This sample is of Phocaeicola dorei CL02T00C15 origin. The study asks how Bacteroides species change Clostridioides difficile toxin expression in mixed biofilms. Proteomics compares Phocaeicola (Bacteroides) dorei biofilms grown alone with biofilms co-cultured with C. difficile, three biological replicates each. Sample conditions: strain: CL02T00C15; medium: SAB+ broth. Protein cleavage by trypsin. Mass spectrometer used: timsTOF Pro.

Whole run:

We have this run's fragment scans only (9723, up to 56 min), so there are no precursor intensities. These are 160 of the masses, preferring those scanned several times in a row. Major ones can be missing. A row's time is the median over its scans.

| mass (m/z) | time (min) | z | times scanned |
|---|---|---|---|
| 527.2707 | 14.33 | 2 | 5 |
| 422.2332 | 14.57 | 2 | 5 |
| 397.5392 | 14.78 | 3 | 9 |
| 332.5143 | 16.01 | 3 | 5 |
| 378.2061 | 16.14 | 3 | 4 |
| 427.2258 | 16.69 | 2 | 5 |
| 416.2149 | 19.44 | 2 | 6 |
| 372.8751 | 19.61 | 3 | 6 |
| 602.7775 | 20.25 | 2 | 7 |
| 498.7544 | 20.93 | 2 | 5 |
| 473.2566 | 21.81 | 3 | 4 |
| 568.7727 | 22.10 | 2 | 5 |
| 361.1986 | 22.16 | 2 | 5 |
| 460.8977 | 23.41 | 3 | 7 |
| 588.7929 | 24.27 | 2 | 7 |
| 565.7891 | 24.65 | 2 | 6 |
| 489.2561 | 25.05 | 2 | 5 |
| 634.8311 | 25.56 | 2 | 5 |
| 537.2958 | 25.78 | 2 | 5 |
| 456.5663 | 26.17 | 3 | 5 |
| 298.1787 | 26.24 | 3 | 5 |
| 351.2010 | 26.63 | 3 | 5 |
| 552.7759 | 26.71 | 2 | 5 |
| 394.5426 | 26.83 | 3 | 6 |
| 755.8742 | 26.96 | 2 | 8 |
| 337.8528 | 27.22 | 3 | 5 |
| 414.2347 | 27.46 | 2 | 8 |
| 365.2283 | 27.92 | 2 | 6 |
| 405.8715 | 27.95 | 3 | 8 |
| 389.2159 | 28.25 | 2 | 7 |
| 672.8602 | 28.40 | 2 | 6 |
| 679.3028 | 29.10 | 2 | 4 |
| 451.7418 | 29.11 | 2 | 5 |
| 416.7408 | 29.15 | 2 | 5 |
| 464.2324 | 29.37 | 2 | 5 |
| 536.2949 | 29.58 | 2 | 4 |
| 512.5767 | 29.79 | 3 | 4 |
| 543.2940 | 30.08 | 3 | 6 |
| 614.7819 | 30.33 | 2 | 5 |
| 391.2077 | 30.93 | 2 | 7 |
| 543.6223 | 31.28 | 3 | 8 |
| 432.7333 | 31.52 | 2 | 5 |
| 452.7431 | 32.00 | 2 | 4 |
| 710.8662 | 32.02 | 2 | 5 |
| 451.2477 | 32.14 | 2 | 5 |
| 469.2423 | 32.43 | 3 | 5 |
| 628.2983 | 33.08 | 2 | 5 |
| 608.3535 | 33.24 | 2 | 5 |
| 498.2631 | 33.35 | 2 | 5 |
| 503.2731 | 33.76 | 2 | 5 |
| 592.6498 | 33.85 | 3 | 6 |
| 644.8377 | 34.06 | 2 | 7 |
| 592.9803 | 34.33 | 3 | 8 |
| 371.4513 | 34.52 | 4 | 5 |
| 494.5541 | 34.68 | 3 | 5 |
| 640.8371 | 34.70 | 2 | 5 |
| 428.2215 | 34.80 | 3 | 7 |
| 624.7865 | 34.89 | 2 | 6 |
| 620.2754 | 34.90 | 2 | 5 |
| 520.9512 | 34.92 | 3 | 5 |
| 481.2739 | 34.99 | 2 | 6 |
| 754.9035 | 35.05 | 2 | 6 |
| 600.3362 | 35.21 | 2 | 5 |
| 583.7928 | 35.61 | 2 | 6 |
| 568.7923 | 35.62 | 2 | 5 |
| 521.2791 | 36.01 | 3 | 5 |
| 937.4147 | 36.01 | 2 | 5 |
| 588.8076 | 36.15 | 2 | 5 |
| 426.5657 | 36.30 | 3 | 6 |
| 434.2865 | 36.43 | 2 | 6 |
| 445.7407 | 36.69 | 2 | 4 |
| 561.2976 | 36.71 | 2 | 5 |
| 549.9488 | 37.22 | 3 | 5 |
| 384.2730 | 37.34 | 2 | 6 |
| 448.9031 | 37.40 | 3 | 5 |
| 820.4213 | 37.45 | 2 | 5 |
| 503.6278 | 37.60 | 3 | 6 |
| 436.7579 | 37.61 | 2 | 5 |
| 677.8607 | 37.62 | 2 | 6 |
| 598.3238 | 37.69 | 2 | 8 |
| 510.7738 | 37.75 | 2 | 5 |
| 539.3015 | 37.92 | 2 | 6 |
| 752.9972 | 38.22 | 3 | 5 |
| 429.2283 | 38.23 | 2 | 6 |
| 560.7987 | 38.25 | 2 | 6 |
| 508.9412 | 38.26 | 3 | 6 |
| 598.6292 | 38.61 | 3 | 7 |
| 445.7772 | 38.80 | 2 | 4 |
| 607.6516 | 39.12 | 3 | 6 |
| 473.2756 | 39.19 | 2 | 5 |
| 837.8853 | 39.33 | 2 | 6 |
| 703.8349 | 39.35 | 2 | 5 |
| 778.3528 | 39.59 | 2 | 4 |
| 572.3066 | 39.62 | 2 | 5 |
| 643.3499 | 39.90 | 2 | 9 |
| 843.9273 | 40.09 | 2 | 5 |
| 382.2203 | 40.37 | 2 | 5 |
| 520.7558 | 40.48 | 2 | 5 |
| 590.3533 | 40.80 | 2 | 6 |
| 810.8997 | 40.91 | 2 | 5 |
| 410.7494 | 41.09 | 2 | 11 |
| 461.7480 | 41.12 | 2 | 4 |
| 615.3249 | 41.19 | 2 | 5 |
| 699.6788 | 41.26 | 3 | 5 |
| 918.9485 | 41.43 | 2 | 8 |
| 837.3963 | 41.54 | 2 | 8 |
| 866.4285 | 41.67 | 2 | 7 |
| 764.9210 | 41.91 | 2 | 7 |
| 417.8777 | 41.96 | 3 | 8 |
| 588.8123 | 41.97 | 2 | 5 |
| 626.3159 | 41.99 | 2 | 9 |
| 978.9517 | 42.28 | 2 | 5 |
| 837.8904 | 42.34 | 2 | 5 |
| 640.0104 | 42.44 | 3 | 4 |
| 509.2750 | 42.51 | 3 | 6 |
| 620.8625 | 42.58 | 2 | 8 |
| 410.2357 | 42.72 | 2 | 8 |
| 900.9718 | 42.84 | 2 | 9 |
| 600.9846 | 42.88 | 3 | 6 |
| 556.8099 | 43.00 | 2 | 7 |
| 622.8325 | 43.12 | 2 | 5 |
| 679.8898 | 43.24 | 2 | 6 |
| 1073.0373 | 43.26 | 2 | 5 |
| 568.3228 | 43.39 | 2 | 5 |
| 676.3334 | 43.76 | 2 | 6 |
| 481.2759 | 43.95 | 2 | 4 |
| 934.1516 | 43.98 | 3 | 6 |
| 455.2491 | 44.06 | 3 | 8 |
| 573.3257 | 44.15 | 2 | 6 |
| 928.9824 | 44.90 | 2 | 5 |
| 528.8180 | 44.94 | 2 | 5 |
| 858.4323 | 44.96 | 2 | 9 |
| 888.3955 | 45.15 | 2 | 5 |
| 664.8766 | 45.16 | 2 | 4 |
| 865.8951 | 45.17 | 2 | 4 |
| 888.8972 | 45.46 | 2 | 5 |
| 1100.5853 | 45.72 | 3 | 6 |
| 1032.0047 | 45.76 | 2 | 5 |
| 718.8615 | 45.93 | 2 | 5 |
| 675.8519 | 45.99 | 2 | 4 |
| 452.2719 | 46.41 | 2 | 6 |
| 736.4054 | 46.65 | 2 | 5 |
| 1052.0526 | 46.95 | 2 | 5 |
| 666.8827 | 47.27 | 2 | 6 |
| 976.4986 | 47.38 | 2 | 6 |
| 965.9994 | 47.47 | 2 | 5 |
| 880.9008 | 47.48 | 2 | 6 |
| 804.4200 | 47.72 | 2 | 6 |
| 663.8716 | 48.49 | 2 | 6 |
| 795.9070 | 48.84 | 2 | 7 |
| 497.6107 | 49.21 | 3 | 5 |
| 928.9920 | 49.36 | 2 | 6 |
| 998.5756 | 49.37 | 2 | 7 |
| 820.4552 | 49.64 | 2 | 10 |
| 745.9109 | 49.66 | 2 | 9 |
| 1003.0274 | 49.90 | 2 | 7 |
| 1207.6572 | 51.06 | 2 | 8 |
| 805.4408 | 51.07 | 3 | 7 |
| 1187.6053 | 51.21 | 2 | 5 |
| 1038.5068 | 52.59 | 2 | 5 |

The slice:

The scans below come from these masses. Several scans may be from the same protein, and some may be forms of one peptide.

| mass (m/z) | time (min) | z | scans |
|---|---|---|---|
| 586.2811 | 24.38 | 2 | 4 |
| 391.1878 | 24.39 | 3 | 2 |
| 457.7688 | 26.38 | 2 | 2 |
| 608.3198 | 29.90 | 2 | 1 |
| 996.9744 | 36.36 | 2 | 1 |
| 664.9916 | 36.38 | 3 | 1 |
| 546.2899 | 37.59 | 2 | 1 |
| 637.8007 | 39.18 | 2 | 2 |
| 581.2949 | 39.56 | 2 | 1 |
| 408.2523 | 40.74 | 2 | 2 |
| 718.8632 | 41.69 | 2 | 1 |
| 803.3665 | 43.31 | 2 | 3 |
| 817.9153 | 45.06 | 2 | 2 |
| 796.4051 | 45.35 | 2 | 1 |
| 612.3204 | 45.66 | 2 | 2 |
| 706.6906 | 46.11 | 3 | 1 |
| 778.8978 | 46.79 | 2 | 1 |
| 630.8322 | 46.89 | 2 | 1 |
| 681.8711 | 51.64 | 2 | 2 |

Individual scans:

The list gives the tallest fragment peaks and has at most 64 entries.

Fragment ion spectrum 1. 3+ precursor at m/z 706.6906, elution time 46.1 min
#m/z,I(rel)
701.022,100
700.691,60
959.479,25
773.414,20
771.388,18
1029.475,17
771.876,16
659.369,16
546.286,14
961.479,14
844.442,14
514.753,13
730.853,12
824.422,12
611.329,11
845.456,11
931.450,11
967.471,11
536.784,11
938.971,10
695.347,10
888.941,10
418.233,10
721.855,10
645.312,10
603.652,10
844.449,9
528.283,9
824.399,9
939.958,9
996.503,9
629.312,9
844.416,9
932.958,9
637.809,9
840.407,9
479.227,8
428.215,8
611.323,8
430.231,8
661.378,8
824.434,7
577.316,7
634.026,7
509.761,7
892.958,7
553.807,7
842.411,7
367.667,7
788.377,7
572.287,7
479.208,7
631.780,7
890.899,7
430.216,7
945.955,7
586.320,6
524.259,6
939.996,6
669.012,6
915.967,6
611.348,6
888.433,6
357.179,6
Rank 1: QLTPHPWDALDANLQVGDK
Reliability: confident, 99%
Close rivals: none in contention
Identified fragments: y4 at 418.23 | b8-H2O(2+) at 479.23 | b9-H2O(2+) at 514.75 | y5-H2O at 528.28 | y10(2+) at 536.78 | y5 at 546.29 | b5 at 577.32 | b11(2+) at 637.81 | y6 at 659.37 | precursor-H2O(3+) at 700.69 | precursor-NH3(3+) at 701.02 | y14(2+) at 771.39 | y7 at 773.41 | b15-NH3(2+) at 842.41 | y8 at 844.45 | y16(2+) at 888.43 | y16(2+) 13C at 888.94 | y17(2+) at 938.97 | y9 at 959.48 | b9-NH3 at 1029.48

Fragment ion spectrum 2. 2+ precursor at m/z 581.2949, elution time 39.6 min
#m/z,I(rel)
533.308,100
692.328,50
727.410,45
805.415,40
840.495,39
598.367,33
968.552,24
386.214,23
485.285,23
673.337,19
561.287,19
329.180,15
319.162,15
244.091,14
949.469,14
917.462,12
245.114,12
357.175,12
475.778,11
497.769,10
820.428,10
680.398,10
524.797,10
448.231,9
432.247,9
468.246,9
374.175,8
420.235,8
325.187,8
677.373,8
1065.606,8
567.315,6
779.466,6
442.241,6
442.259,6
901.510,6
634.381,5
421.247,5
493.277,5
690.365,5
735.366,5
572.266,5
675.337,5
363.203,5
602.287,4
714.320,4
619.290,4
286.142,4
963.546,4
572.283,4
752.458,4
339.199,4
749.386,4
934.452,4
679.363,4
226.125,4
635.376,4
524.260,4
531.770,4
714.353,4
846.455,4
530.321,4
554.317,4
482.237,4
Rank 1: AGDIIMEIN[+0.9840]GK
Reliability: probable, 95%
Close rivals: none in contention
Identified fragments: b3 at 244.09 | internal GDI at 286.14 | y3 at 319.16 | a4 at 329.18 | b4 at 357.18 | internal IME at 374.18 | y4 at 432.25 | y5 at 561.29 | precursor-H2O(2+) at 572.28 | y6 at 692.33 | y7 at 805.42

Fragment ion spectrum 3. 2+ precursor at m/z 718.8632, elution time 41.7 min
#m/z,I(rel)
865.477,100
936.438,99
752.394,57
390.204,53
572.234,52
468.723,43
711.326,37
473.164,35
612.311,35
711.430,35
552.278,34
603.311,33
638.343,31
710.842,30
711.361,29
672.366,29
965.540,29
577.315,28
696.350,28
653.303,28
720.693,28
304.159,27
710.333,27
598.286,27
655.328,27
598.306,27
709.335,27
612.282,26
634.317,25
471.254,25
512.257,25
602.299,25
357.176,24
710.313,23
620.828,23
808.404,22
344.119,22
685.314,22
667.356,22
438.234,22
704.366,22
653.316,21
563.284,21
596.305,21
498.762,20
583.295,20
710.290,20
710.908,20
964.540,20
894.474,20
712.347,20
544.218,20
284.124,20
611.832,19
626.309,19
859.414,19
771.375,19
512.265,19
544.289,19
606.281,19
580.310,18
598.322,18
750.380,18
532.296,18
Rank 1: NNDEVIATLYER
Reliability: probable, 90%
Close rivals: none in contention
Identified fragments: y2 at 304.16 | b3 at 344.12 | b4 at 473.16 | y4-NH3 at 563.28 | b5 at 572.23 | y4 at 580.31 | y10-NH3(2+) at 596.31 | y11-NH3(2+) at 653.32 | b6 at 685.31 | precursor-NH3(2+) at 710.33 | y6 at 752.39 | y7 at 865.48 | y8 at 964.54

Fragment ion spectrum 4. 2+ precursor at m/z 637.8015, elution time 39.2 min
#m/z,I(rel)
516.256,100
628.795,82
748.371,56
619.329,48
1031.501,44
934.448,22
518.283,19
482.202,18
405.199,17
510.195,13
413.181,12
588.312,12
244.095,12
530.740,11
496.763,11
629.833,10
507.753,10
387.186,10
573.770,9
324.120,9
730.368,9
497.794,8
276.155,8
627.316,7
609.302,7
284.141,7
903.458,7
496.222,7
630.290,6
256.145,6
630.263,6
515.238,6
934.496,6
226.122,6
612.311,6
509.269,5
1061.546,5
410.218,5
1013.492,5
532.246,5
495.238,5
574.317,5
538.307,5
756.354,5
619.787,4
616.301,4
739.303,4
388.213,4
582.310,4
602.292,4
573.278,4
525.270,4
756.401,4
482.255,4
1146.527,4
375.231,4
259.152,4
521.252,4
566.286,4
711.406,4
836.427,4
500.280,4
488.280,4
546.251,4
Rank 1: QDPWETIEEK
Reliability: confident, 99%
Close rivals: none in contention
Identified fragments: b2 at 244.10 | internal PW-CO at 256.15 | y2 at 276.16 | internal PW at 284.14 | b3-NH3 at 324.12 | y3-H2O at 387.19 | y3 at 405.20 | internal PWE at 413.18 | b4-NH3 at 510.20 | y8(2+) at 516.26 | y4 at 518.28 | y9(2+) at 573.77 | y5 at 619.33 | internal PWETI at 627.32 | precursor-H2O(2+) at 628.80 | y6-H2O at 730.37 | b6-H2O at 739.30 | y6 at 748.37 | internal PWETIE at 756.35 | y7 at 934.45 | y8-H2O at 1013.49 | y8 at 1031.50 | y9 at 1146.53

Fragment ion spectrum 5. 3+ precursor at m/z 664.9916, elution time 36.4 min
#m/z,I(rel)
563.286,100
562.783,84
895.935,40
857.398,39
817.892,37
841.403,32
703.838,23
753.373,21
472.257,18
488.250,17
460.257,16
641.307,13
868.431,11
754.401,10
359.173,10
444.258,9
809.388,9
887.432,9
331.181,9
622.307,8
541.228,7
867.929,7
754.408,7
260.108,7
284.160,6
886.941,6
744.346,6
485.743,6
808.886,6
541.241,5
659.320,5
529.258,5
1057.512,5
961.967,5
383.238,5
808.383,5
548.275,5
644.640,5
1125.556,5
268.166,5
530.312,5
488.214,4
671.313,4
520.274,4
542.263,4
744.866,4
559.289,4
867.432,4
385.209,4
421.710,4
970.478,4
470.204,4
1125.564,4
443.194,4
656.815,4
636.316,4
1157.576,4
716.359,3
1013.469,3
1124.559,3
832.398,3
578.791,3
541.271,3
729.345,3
Rank 1: AMGVEVYSVSTDSHFVHK
Reliability: confident, 99%
Close rivals: none in contention
Identified fragments: b3 at 260.11 | a4 at 331.18 | b4 at 359.17 | y3 at 383.24 | internal GVEV at 385.21 | b5-H2O at 470.20 | y8(2+) at 485.74 | b5 at 488.21 | y9(2+) at 529.26 | y4 at 530.31 | y10(2+) at 578.79 | y11(2+) at 622.31 | y17(3+) at 641.31 | precursor-NH3(3+) at 659.32 | y12(2+) at 703.84 | y13-NH3(2+) at 744.87 | y13(2+) at 753.37 | y6 at 754.40 | y14-H2O(2+) at 808.89 | y14-NH3(2+) at 809.39 | y14(2+) at 817.89 | y15(2+) at 867.43 | y15(2+) 13C at 867.93 | y15(2+) 13C2 at 868.43 | y16-H2O(2+) at 886.94 | y16-NH3(2+) at 887.43 | y16(2+) at 895.94 | y8 at 970.48 | y9 at 1057.51

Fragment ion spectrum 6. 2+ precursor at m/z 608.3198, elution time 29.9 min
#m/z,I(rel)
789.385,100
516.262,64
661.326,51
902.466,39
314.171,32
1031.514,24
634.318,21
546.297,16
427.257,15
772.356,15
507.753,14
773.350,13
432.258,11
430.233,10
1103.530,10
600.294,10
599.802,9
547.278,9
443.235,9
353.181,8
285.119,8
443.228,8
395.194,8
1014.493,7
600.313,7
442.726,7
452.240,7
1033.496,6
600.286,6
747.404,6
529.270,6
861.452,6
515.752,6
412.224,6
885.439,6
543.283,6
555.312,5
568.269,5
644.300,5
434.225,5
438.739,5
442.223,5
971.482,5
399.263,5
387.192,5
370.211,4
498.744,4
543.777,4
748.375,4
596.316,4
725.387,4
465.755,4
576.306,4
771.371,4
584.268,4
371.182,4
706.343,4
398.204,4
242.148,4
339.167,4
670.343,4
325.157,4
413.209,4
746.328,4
Rank 1: LAEIQDNSIGR
Reliability: confident, 99%
Close rivals: none in contention
Identified fragments: internal IQ at 242.15 | b3 at 314.17 | y7(2+) at 395.19 | a4 at 399.26 | b4 at 427.26 | y4 at 432.26 | y8-H2O(2+) at 442.73 | y8-NH3(2+) at 443.23 | y9-NH3(2+) at 507.75 | y9(2+) at 516.26 | y5-NH3 at 529.27 | y5 at 546.30 | b5 at 555.31 | precursor-NH3(2+) at 599.80 | y6-NH3 at 644.30 | y6 at 661.33 | b6 at 670.34 | y7-H2O at 771.37 | y7-NH3 at 772.36 | y7 at 789.39 | y8-NH3 at 885.44 | y8 at 902.47 | y9-NH3 at 1014.49 | y9 at 1031.51

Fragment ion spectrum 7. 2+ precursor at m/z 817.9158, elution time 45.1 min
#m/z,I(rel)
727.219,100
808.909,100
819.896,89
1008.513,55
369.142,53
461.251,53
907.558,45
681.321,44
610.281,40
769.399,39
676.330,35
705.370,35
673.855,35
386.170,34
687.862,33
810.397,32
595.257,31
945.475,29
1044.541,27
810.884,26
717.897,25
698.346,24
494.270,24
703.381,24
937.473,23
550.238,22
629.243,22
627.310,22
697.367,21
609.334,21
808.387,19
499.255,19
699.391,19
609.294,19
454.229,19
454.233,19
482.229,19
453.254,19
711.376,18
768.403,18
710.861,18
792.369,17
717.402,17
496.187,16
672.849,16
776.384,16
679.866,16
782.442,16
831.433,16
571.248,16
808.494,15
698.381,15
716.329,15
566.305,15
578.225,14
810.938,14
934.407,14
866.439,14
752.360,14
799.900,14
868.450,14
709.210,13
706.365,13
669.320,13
Rank 1: QEQLQAAYEIWQK
Reliability: confident, 99%
Close rivals: none in contention
Identified fragments: b3-NH3 at 369.14 | b3 at 386.17 | y3 at 461.25 | b4-NH3 at 482.23 | b4 at 499.26 | b5-H2O at 609.29 | b5-NH3 at 610.28 | b5 at 627.31 | b6-NH3 at 681.32 | b6 at 698.35 | y5 at 703.38 | b7-NH3 at 752.36 | precursor-H2O(2+) at 808.91 | y6 at 866.44 | y7 at 937.47 | y8 at 1008.51

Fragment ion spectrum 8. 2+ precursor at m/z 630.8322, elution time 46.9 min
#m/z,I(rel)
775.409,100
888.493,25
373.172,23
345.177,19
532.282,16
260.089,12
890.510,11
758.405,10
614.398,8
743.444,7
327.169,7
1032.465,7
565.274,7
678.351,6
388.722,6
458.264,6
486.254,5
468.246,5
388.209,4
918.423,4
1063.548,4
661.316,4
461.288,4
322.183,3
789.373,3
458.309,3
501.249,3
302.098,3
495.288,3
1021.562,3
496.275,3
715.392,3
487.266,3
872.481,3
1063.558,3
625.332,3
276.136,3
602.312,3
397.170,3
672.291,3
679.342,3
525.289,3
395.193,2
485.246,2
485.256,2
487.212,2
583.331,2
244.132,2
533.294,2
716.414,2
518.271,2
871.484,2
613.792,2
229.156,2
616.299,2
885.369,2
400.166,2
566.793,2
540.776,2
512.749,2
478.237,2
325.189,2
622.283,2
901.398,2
Rank 1: SDGIIPLNEFR
Reliability: confident, 99%
Close rivals: none in contention
Identified fragments: b3 at 260.09 | y2 at 322.18 | internal PLN at 325.19 | a4 at 345.18 | b4 at 373.17 | y6(2+) at 388.21 | a5 at 458.26 | b5-H2O at 468.25 | b5 at 486.25 | y4 at 565.27 | y5 at 678.35 | y6 at 775.41 | y7 at 888.49

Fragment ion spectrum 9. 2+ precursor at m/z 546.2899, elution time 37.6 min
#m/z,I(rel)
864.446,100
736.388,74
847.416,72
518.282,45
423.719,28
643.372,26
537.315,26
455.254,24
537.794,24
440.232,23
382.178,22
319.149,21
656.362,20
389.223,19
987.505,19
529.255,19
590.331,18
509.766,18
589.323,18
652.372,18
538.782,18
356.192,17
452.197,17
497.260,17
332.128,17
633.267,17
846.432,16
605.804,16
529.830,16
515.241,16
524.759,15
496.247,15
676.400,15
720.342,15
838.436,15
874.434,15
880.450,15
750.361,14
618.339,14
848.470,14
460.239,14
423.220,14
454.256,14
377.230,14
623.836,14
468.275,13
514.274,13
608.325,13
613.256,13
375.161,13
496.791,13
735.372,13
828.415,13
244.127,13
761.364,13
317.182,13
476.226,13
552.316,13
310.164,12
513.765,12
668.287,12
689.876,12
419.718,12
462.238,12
Rank 1: NIQFAEIEK
Reliability: likely, 80%
Close rivals: none in contention
Identified fragments: b3 at 356.19 | y7-H2O(2+) at 423.72 | y4 at 518.28 | y5 at 589.32 | y6 at 736.39 | y7-H2O at 846.43 | y7-NH3 at 847.42 | y7 at 864.45

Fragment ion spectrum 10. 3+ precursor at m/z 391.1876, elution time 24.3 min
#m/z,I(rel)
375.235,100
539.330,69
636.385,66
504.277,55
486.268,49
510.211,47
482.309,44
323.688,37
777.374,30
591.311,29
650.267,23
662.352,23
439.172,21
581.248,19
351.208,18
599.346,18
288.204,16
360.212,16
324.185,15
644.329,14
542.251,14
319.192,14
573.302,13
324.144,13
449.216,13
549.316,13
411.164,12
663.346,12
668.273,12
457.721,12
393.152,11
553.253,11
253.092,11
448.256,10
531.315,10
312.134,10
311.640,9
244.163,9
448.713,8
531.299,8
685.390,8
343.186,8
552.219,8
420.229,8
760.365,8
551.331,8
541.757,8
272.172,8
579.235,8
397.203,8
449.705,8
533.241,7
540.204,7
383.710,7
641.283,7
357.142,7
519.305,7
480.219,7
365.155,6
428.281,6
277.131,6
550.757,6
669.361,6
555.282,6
Rank 1: AWHDASESIR
Reliability: confident, 99%
Close rivals: none in contention
Identified fragments: internal HD at 253.09 | y2 at 288.20 | internal WH at 324.14 | y3 at 375.24 | internal HDAS at 411.16 | internal WHD at 439.17 | y8-H2O(2+) at 448.71 | y8(2+) at 457.72 | y4-H2O at 486.27 | y4 at 504.28 | b4 at 510.21 | y9-H2O(2+) at 541.76 | y9-NH3(2+) at 542.25 | y9(2+) at 550.76 | a5 at 553.25 | y5-H2O at 573.30 | b5 at 581.25 | y5 at 591.31 | y6-H2O at 644.33 | b6-H2O at 650.27 | y6 at 662.35 | b6 at 668.27 | y7 at 777.37

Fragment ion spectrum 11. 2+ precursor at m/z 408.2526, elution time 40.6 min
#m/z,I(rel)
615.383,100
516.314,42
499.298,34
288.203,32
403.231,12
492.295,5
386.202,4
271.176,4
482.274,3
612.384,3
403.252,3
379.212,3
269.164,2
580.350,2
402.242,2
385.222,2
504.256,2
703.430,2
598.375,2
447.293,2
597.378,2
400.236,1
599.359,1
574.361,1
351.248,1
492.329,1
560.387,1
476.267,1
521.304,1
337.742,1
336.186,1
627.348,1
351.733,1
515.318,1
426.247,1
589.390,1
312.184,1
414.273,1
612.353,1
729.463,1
Rank 1: SIVLDLR
Reliability: probable, 95%
Close rivals: none in contention
Identified fragments: y2-NH3 at 271.18 | y2 at 288.20 | y3-H2O at 385.22 | y3-NH3 at 386.20 | y3 at 403.23 | y4 at 516.31 | y5-H2O at 597.38 | y5 at 615.38

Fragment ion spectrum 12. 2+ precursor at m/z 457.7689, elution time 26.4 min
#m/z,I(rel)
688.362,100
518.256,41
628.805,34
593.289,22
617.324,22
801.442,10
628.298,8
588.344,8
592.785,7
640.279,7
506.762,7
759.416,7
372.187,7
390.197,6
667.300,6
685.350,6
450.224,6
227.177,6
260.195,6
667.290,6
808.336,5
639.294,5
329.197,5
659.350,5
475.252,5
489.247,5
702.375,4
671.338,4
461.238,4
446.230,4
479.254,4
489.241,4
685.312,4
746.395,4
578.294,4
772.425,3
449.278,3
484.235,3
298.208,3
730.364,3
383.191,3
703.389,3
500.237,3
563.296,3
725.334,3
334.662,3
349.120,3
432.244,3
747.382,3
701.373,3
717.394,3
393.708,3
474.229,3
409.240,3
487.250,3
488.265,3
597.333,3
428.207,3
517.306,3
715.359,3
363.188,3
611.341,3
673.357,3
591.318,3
Rank 1: LIANLENK
Reliability: probable, 85%
Close rivals: none in contention
Identified fragments: b2 at 227.18 | b3 at 298.21 | y3-H2O at 372.19 | y3 at 390.20 | y5 at 617.32 | y6-NH3 at 671.34 | y6 at 688.36 | y7 at 801.44

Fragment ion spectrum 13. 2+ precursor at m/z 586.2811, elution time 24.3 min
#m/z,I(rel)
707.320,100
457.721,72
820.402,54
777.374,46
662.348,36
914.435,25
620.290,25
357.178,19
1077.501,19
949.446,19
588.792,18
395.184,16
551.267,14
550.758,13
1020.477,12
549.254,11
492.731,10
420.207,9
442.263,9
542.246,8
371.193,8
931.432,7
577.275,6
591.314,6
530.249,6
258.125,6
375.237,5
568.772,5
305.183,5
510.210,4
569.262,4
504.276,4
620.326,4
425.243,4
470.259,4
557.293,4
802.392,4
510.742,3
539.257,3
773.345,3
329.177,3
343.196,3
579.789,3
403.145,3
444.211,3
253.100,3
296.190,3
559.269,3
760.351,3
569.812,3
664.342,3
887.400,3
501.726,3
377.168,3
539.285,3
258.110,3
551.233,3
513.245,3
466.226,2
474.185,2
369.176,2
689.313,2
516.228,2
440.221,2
Same neutral mass as scan 10, at another charge and at about the same time. Recurring here: scan 10's b4, y3, y4, y5, y6, y7, y8(2+) and y9(2+).
Rank 1: AWHDASESIR
Reliability: confident, 99%
Close rivals: none in contention
Identified fragments: b2 at 258.13 | y3 at 375.24 | b3-H2O at 377.17 | b3 at 395.18 | internal DASE at 403.15 | y8(2+) at 457.72 | y4 at 504.28 | b4 at 510.21 | y9-NH3(2+) at 542.25 | y9(2+) at 550.76 | precursor-H2O(2+) at 577.28 | y5 at 591.31 | y6 at 662.35 | y7-NH3 at 760.35 | y7 at 777.37 | y8 at 914.44

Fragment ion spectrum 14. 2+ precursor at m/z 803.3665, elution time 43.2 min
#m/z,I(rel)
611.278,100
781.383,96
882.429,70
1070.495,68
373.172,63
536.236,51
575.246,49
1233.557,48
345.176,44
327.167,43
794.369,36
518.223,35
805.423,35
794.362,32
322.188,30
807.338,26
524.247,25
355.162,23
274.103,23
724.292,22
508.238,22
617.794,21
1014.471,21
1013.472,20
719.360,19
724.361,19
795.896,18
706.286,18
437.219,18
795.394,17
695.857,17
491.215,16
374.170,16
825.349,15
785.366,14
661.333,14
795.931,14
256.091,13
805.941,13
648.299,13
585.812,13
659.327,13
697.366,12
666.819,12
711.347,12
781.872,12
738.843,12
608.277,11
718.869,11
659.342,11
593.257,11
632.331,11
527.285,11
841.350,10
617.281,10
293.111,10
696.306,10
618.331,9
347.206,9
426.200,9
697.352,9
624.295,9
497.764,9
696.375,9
Rank 1: AFGVM[+15.9949]IEEDGMAYR via the M+1 peak
Reliability: possible, 55%
Close rivals: none in contention
Identified fragments: y7 at 841.35

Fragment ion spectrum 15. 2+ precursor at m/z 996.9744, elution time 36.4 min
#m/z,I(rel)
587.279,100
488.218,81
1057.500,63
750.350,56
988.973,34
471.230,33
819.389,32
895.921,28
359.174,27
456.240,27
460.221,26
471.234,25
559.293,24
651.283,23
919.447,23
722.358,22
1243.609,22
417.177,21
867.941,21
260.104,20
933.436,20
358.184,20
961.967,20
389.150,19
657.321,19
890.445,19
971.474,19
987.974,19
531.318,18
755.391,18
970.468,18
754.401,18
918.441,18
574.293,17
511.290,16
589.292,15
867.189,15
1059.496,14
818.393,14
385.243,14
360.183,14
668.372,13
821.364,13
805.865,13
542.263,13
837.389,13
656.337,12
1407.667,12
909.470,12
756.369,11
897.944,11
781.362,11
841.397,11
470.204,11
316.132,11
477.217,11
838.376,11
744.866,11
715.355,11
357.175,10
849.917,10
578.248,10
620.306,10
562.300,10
Same neutral mass as scan 5, at another charge and at about the same time. The peaks in common include that scan's b3, b4, b5, y6, y8, y9 and y16(2+).
Rank 1: AMGVEVYSVSTDSHFVHK
Reliability: confident, 99%
Close rivals: none in contention
Identified fragments: b3 at 260.10 | b4 at 359.17 | internal MGVE at 417.18 | a5 at 460.22 | b5-H2O at 470.20 | internal SHFV at 471.23 | b5 at 488.22 | a6 at 559.29 | b6 at 587.28 | a7 at 722.36 | y13-NH3(2+) at 744.87 | b7 at 750.35 | y6 at 754.40 | b15(2+) at 805.87 | b8 at 837.39 | y16(2+) at 895.92 | b9-H2O at 918.44 | y8 at 970.47 | y8 13C at 971.47 | precursor-H2O(2+) at 987.97 | y9 at 1057.50 | y11 at 1243.61

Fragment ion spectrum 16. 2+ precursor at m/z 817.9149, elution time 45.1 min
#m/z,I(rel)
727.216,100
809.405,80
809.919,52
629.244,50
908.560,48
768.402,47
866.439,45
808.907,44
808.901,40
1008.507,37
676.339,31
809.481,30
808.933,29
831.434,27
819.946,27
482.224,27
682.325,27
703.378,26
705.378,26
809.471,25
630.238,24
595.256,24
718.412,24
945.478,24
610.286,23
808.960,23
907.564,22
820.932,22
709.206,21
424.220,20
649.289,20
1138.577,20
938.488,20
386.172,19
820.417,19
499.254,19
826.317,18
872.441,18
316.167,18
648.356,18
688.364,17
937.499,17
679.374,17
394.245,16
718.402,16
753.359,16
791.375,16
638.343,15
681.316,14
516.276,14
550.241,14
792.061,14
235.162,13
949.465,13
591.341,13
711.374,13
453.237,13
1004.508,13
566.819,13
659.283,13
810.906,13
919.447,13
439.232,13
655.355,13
Same precursor as scan 7 and at about the same time. Recurring here: that scan's b3, b4, y5, y6 and y8.
Rank 1: QEQLQAAYEIWQK
Reliability: probable, 90%
Close rivals: none in contention
Identified fragments: b3 at 386.17 | b4-NH3 at 482.22 | b4 at 499.25 | b5-NH3 at 610.29 | b6-NH3 at 681.32 | y5 at 703.38 | precursor-H2O(2+) at 808.91 | precursor-NH3(2+) at 809.41 | y6 at 866.44 | y8 at 1008.51

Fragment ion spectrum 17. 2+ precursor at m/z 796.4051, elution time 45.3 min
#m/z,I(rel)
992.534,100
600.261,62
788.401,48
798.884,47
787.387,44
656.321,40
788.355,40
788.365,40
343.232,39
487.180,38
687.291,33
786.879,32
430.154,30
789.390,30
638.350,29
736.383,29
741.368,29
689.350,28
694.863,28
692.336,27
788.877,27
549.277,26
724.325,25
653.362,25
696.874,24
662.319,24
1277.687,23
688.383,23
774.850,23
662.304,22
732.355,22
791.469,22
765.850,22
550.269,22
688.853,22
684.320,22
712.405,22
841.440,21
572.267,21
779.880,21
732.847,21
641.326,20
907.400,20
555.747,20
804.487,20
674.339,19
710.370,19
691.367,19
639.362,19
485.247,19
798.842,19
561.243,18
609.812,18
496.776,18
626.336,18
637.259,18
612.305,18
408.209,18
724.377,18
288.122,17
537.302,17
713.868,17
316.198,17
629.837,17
Rank 1: DAQDGISNTFSIVPK
Reliability: confident, 98%
Close rivals: none in contention
Identified fragments: y3 at 343.23 | b4 at 430.15 | b5 at 487.18 | y9(2+) at 496.78 | a6 at 572.27 | b6 at 600.26 | b7 at 687.29 | y13-NH3(2+) at 694.86 | precursor-H2O(2+) at 787.39 | y7 at 791.47 | y9 at 992.53 | y12 at 1277.69

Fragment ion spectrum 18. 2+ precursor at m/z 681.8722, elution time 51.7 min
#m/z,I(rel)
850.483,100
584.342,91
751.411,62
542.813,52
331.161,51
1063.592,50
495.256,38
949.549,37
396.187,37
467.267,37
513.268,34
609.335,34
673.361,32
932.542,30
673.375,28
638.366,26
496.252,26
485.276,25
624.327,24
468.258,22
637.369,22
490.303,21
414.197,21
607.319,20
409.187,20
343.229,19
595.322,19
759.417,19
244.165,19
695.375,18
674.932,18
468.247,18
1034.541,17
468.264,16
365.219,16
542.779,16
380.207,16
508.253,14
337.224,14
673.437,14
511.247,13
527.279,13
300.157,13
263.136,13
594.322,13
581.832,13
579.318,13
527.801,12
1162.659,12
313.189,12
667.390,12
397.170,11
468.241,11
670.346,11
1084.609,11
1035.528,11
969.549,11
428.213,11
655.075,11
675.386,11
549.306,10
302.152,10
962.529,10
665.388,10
Rank 1: EAVNVVNFFVPK
Reliability: confident, 99%
Close rivals: none in contention
Identified fragments: y2 at 244.17 | b3 at 300.16 | internal VNV at 313.19 | y3 at 343.23 | b4-H2O at 396.19 | b4-NH3 at 397.17 | internal NFF at 409.19 | b4 at 414.20 | y4 at 490.30 | b5-H2O at 495.26 | internal VNFF at 508.25 | b5 at 513.27 | y10(2+) at 581.83 | b6-H2O at 594.32 | y5 at 637.37 | precursor-NH3(2+) at 673.36 | y6 at 751.41 | y7 at 850.48 | y8 at 949.55 | y9 at 1063.59 | y10 at 1162.66

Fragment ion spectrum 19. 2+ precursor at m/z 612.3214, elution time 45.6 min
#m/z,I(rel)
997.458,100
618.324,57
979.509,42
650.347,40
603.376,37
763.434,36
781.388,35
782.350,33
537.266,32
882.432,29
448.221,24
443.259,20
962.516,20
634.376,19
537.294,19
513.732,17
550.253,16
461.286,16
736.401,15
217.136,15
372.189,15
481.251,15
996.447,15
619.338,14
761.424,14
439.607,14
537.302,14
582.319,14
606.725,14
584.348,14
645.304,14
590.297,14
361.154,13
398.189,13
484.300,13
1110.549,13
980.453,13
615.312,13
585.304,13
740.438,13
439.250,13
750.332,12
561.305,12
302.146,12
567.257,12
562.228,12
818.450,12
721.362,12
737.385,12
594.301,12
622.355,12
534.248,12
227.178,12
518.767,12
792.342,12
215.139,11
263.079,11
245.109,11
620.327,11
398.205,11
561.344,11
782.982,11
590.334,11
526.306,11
Rank 1: MIDTIIFQDK
Reliability: confident, 98%
Close rivals: none in contention
Identified fragments: a2 at 217.14 | y3-H2O at 372.19 | y8-H2O(2+) at 481.25 | y4 at 537.27 | y5 at 650.35 | y6 at 763.43 | y8 at 979.51

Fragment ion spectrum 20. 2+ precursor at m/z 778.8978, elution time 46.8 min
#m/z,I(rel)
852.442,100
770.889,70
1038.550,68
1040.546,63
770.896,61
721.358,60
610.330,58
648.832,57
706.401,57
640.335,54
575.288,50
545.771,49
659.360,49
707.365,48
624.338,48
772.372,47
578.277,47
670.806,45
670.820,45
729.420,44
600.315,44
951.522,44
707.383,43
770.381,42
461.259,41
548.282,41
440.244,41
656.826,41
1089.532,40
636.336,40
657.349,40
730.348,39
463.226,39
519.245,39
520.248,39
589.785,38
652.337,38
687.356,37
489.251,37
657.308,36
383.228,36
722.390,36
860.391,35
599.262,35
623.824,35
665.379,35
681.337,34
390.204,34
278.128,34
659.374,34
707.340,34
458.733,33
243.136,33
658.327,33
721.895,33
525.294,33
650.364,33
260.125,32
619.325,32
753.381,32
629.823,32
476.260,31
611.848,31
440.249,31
Rank 1: IEFESVVENVTYK
Reliability: confident, 99%
Close rivals: none in contention
Identified fragments: b2 at 243.14 | b3 at 390.20 | y8(2+) at 476.26 | b4 at 519.25 | y10-H2O(2+) at 575.29 | y5 at 624.34 | y11-H2O(2+) at 648.83 | y6 at 753.38 | precursor-NH3(2+) at 770.38 | precursor-NH3(2+) 13C at 770.89 | y7 at 852.44 | y8 at 951.52 | y9 at 1038.55

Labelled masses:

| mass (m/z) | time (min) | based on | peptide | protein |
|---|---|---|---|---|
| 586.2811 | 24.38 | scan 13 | AWHDASESIR | ahpC |
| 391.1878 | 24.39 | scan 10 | AWHDASESIR | ahpC |
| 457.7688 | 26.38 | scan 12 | LIANLENK | pheT |
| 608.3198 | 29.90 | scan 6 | LAEIQDNSIGR | ahpC |
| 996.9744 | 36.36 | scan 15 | AMGVEVYSVSTDSHFVHK | ahpC |
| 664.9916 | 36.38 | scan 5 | AMGVEVYSVSTDSHFVHK | ahpC |
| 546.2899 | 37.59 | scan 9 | NIQFAEIEK (uncertain) | pheT, if the peptide is right |
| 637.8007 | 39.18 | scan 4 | QDPWETIEEK | Small ribosomal subunit protein bS1 (A0A076IRF5) |
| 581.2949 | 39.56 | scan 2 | AGDIIMEIN[+0.9840]GK | PDZ domain-containing protein (A0AB35C295) |
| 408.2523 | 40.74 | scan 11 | SIVLDLR | PDZ domain-containing protein (A0AB35C295) |
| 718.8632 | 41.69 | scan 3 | NNDEVIATLYER | rpoC |
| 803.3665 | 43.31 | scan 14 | AFGVM[+15.9949]IEEDGMAYR via the M+1 peak (uncertain) | ahpC, if the peptide is right |
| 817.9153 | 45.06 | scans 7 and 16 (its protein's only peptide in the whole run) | QEQLQAAYEIWQK | Biotin/lipoyl-binding protein (A0A076IT00) (rests on one peptide) |
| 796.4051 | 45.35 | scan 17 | DAQDGISNTFSIVPK | pflB |
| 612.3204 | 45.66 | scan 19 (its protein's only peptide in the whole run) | MIDTIIFQDK | tRNA (N(6)-L-threonylcarbamoyladenosine(37)-C(2))-methylthiotransferase MtaB (A0AA37NFM8) (rests on one peptide) |
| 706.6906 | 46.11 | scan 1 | QLTPHPWDALDANLQVGDK | Small ribosomal subunit protein bS1 (A0A076IRF5) |
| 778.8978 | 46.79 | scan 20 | IEFESVVENVTYK | rpoC |
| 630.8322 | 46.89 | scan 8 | SDGIIPLNEFR | Small ribosomal subunit protein bS1 (A0A076IRF5) |
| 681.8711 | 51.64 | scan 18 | EAVNVVNFFVPK | PDZ domain-containing protein (A0AB35C295) |

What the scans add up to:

- Scans 1, 4 and 8: 3 peptides of Small ribosomal subunit protein bS1 (CE91St7_28950, A0A076IRF5). These scans cover residues 69-79, 283-301 and 373-382 of its 598 residues.
- Scans 2, 11 and 18: 3 peptides of PDZ domain-containing protein (KSU80_03210, A0AB35C295). These scans cover residues 129-139, 238-244 and 253-264 of its 564 residues.
- Scans 3 and 20: 2 peptides of DNA-directed RNA polymerase subunit beta' (rpoC, A0A5C6KXU1). These scans cover residues 829-840 and 1042-1054 of its 1428 residues.
- Scans 5, 6, 10, 13 and 15: 3 peptides of Alkyl hydroperoxide reductase C (ahpC, A0A076IYD0). These scans cover residues 64-91 and 134-144 of its 188 residues. Scan 14 may belong here too.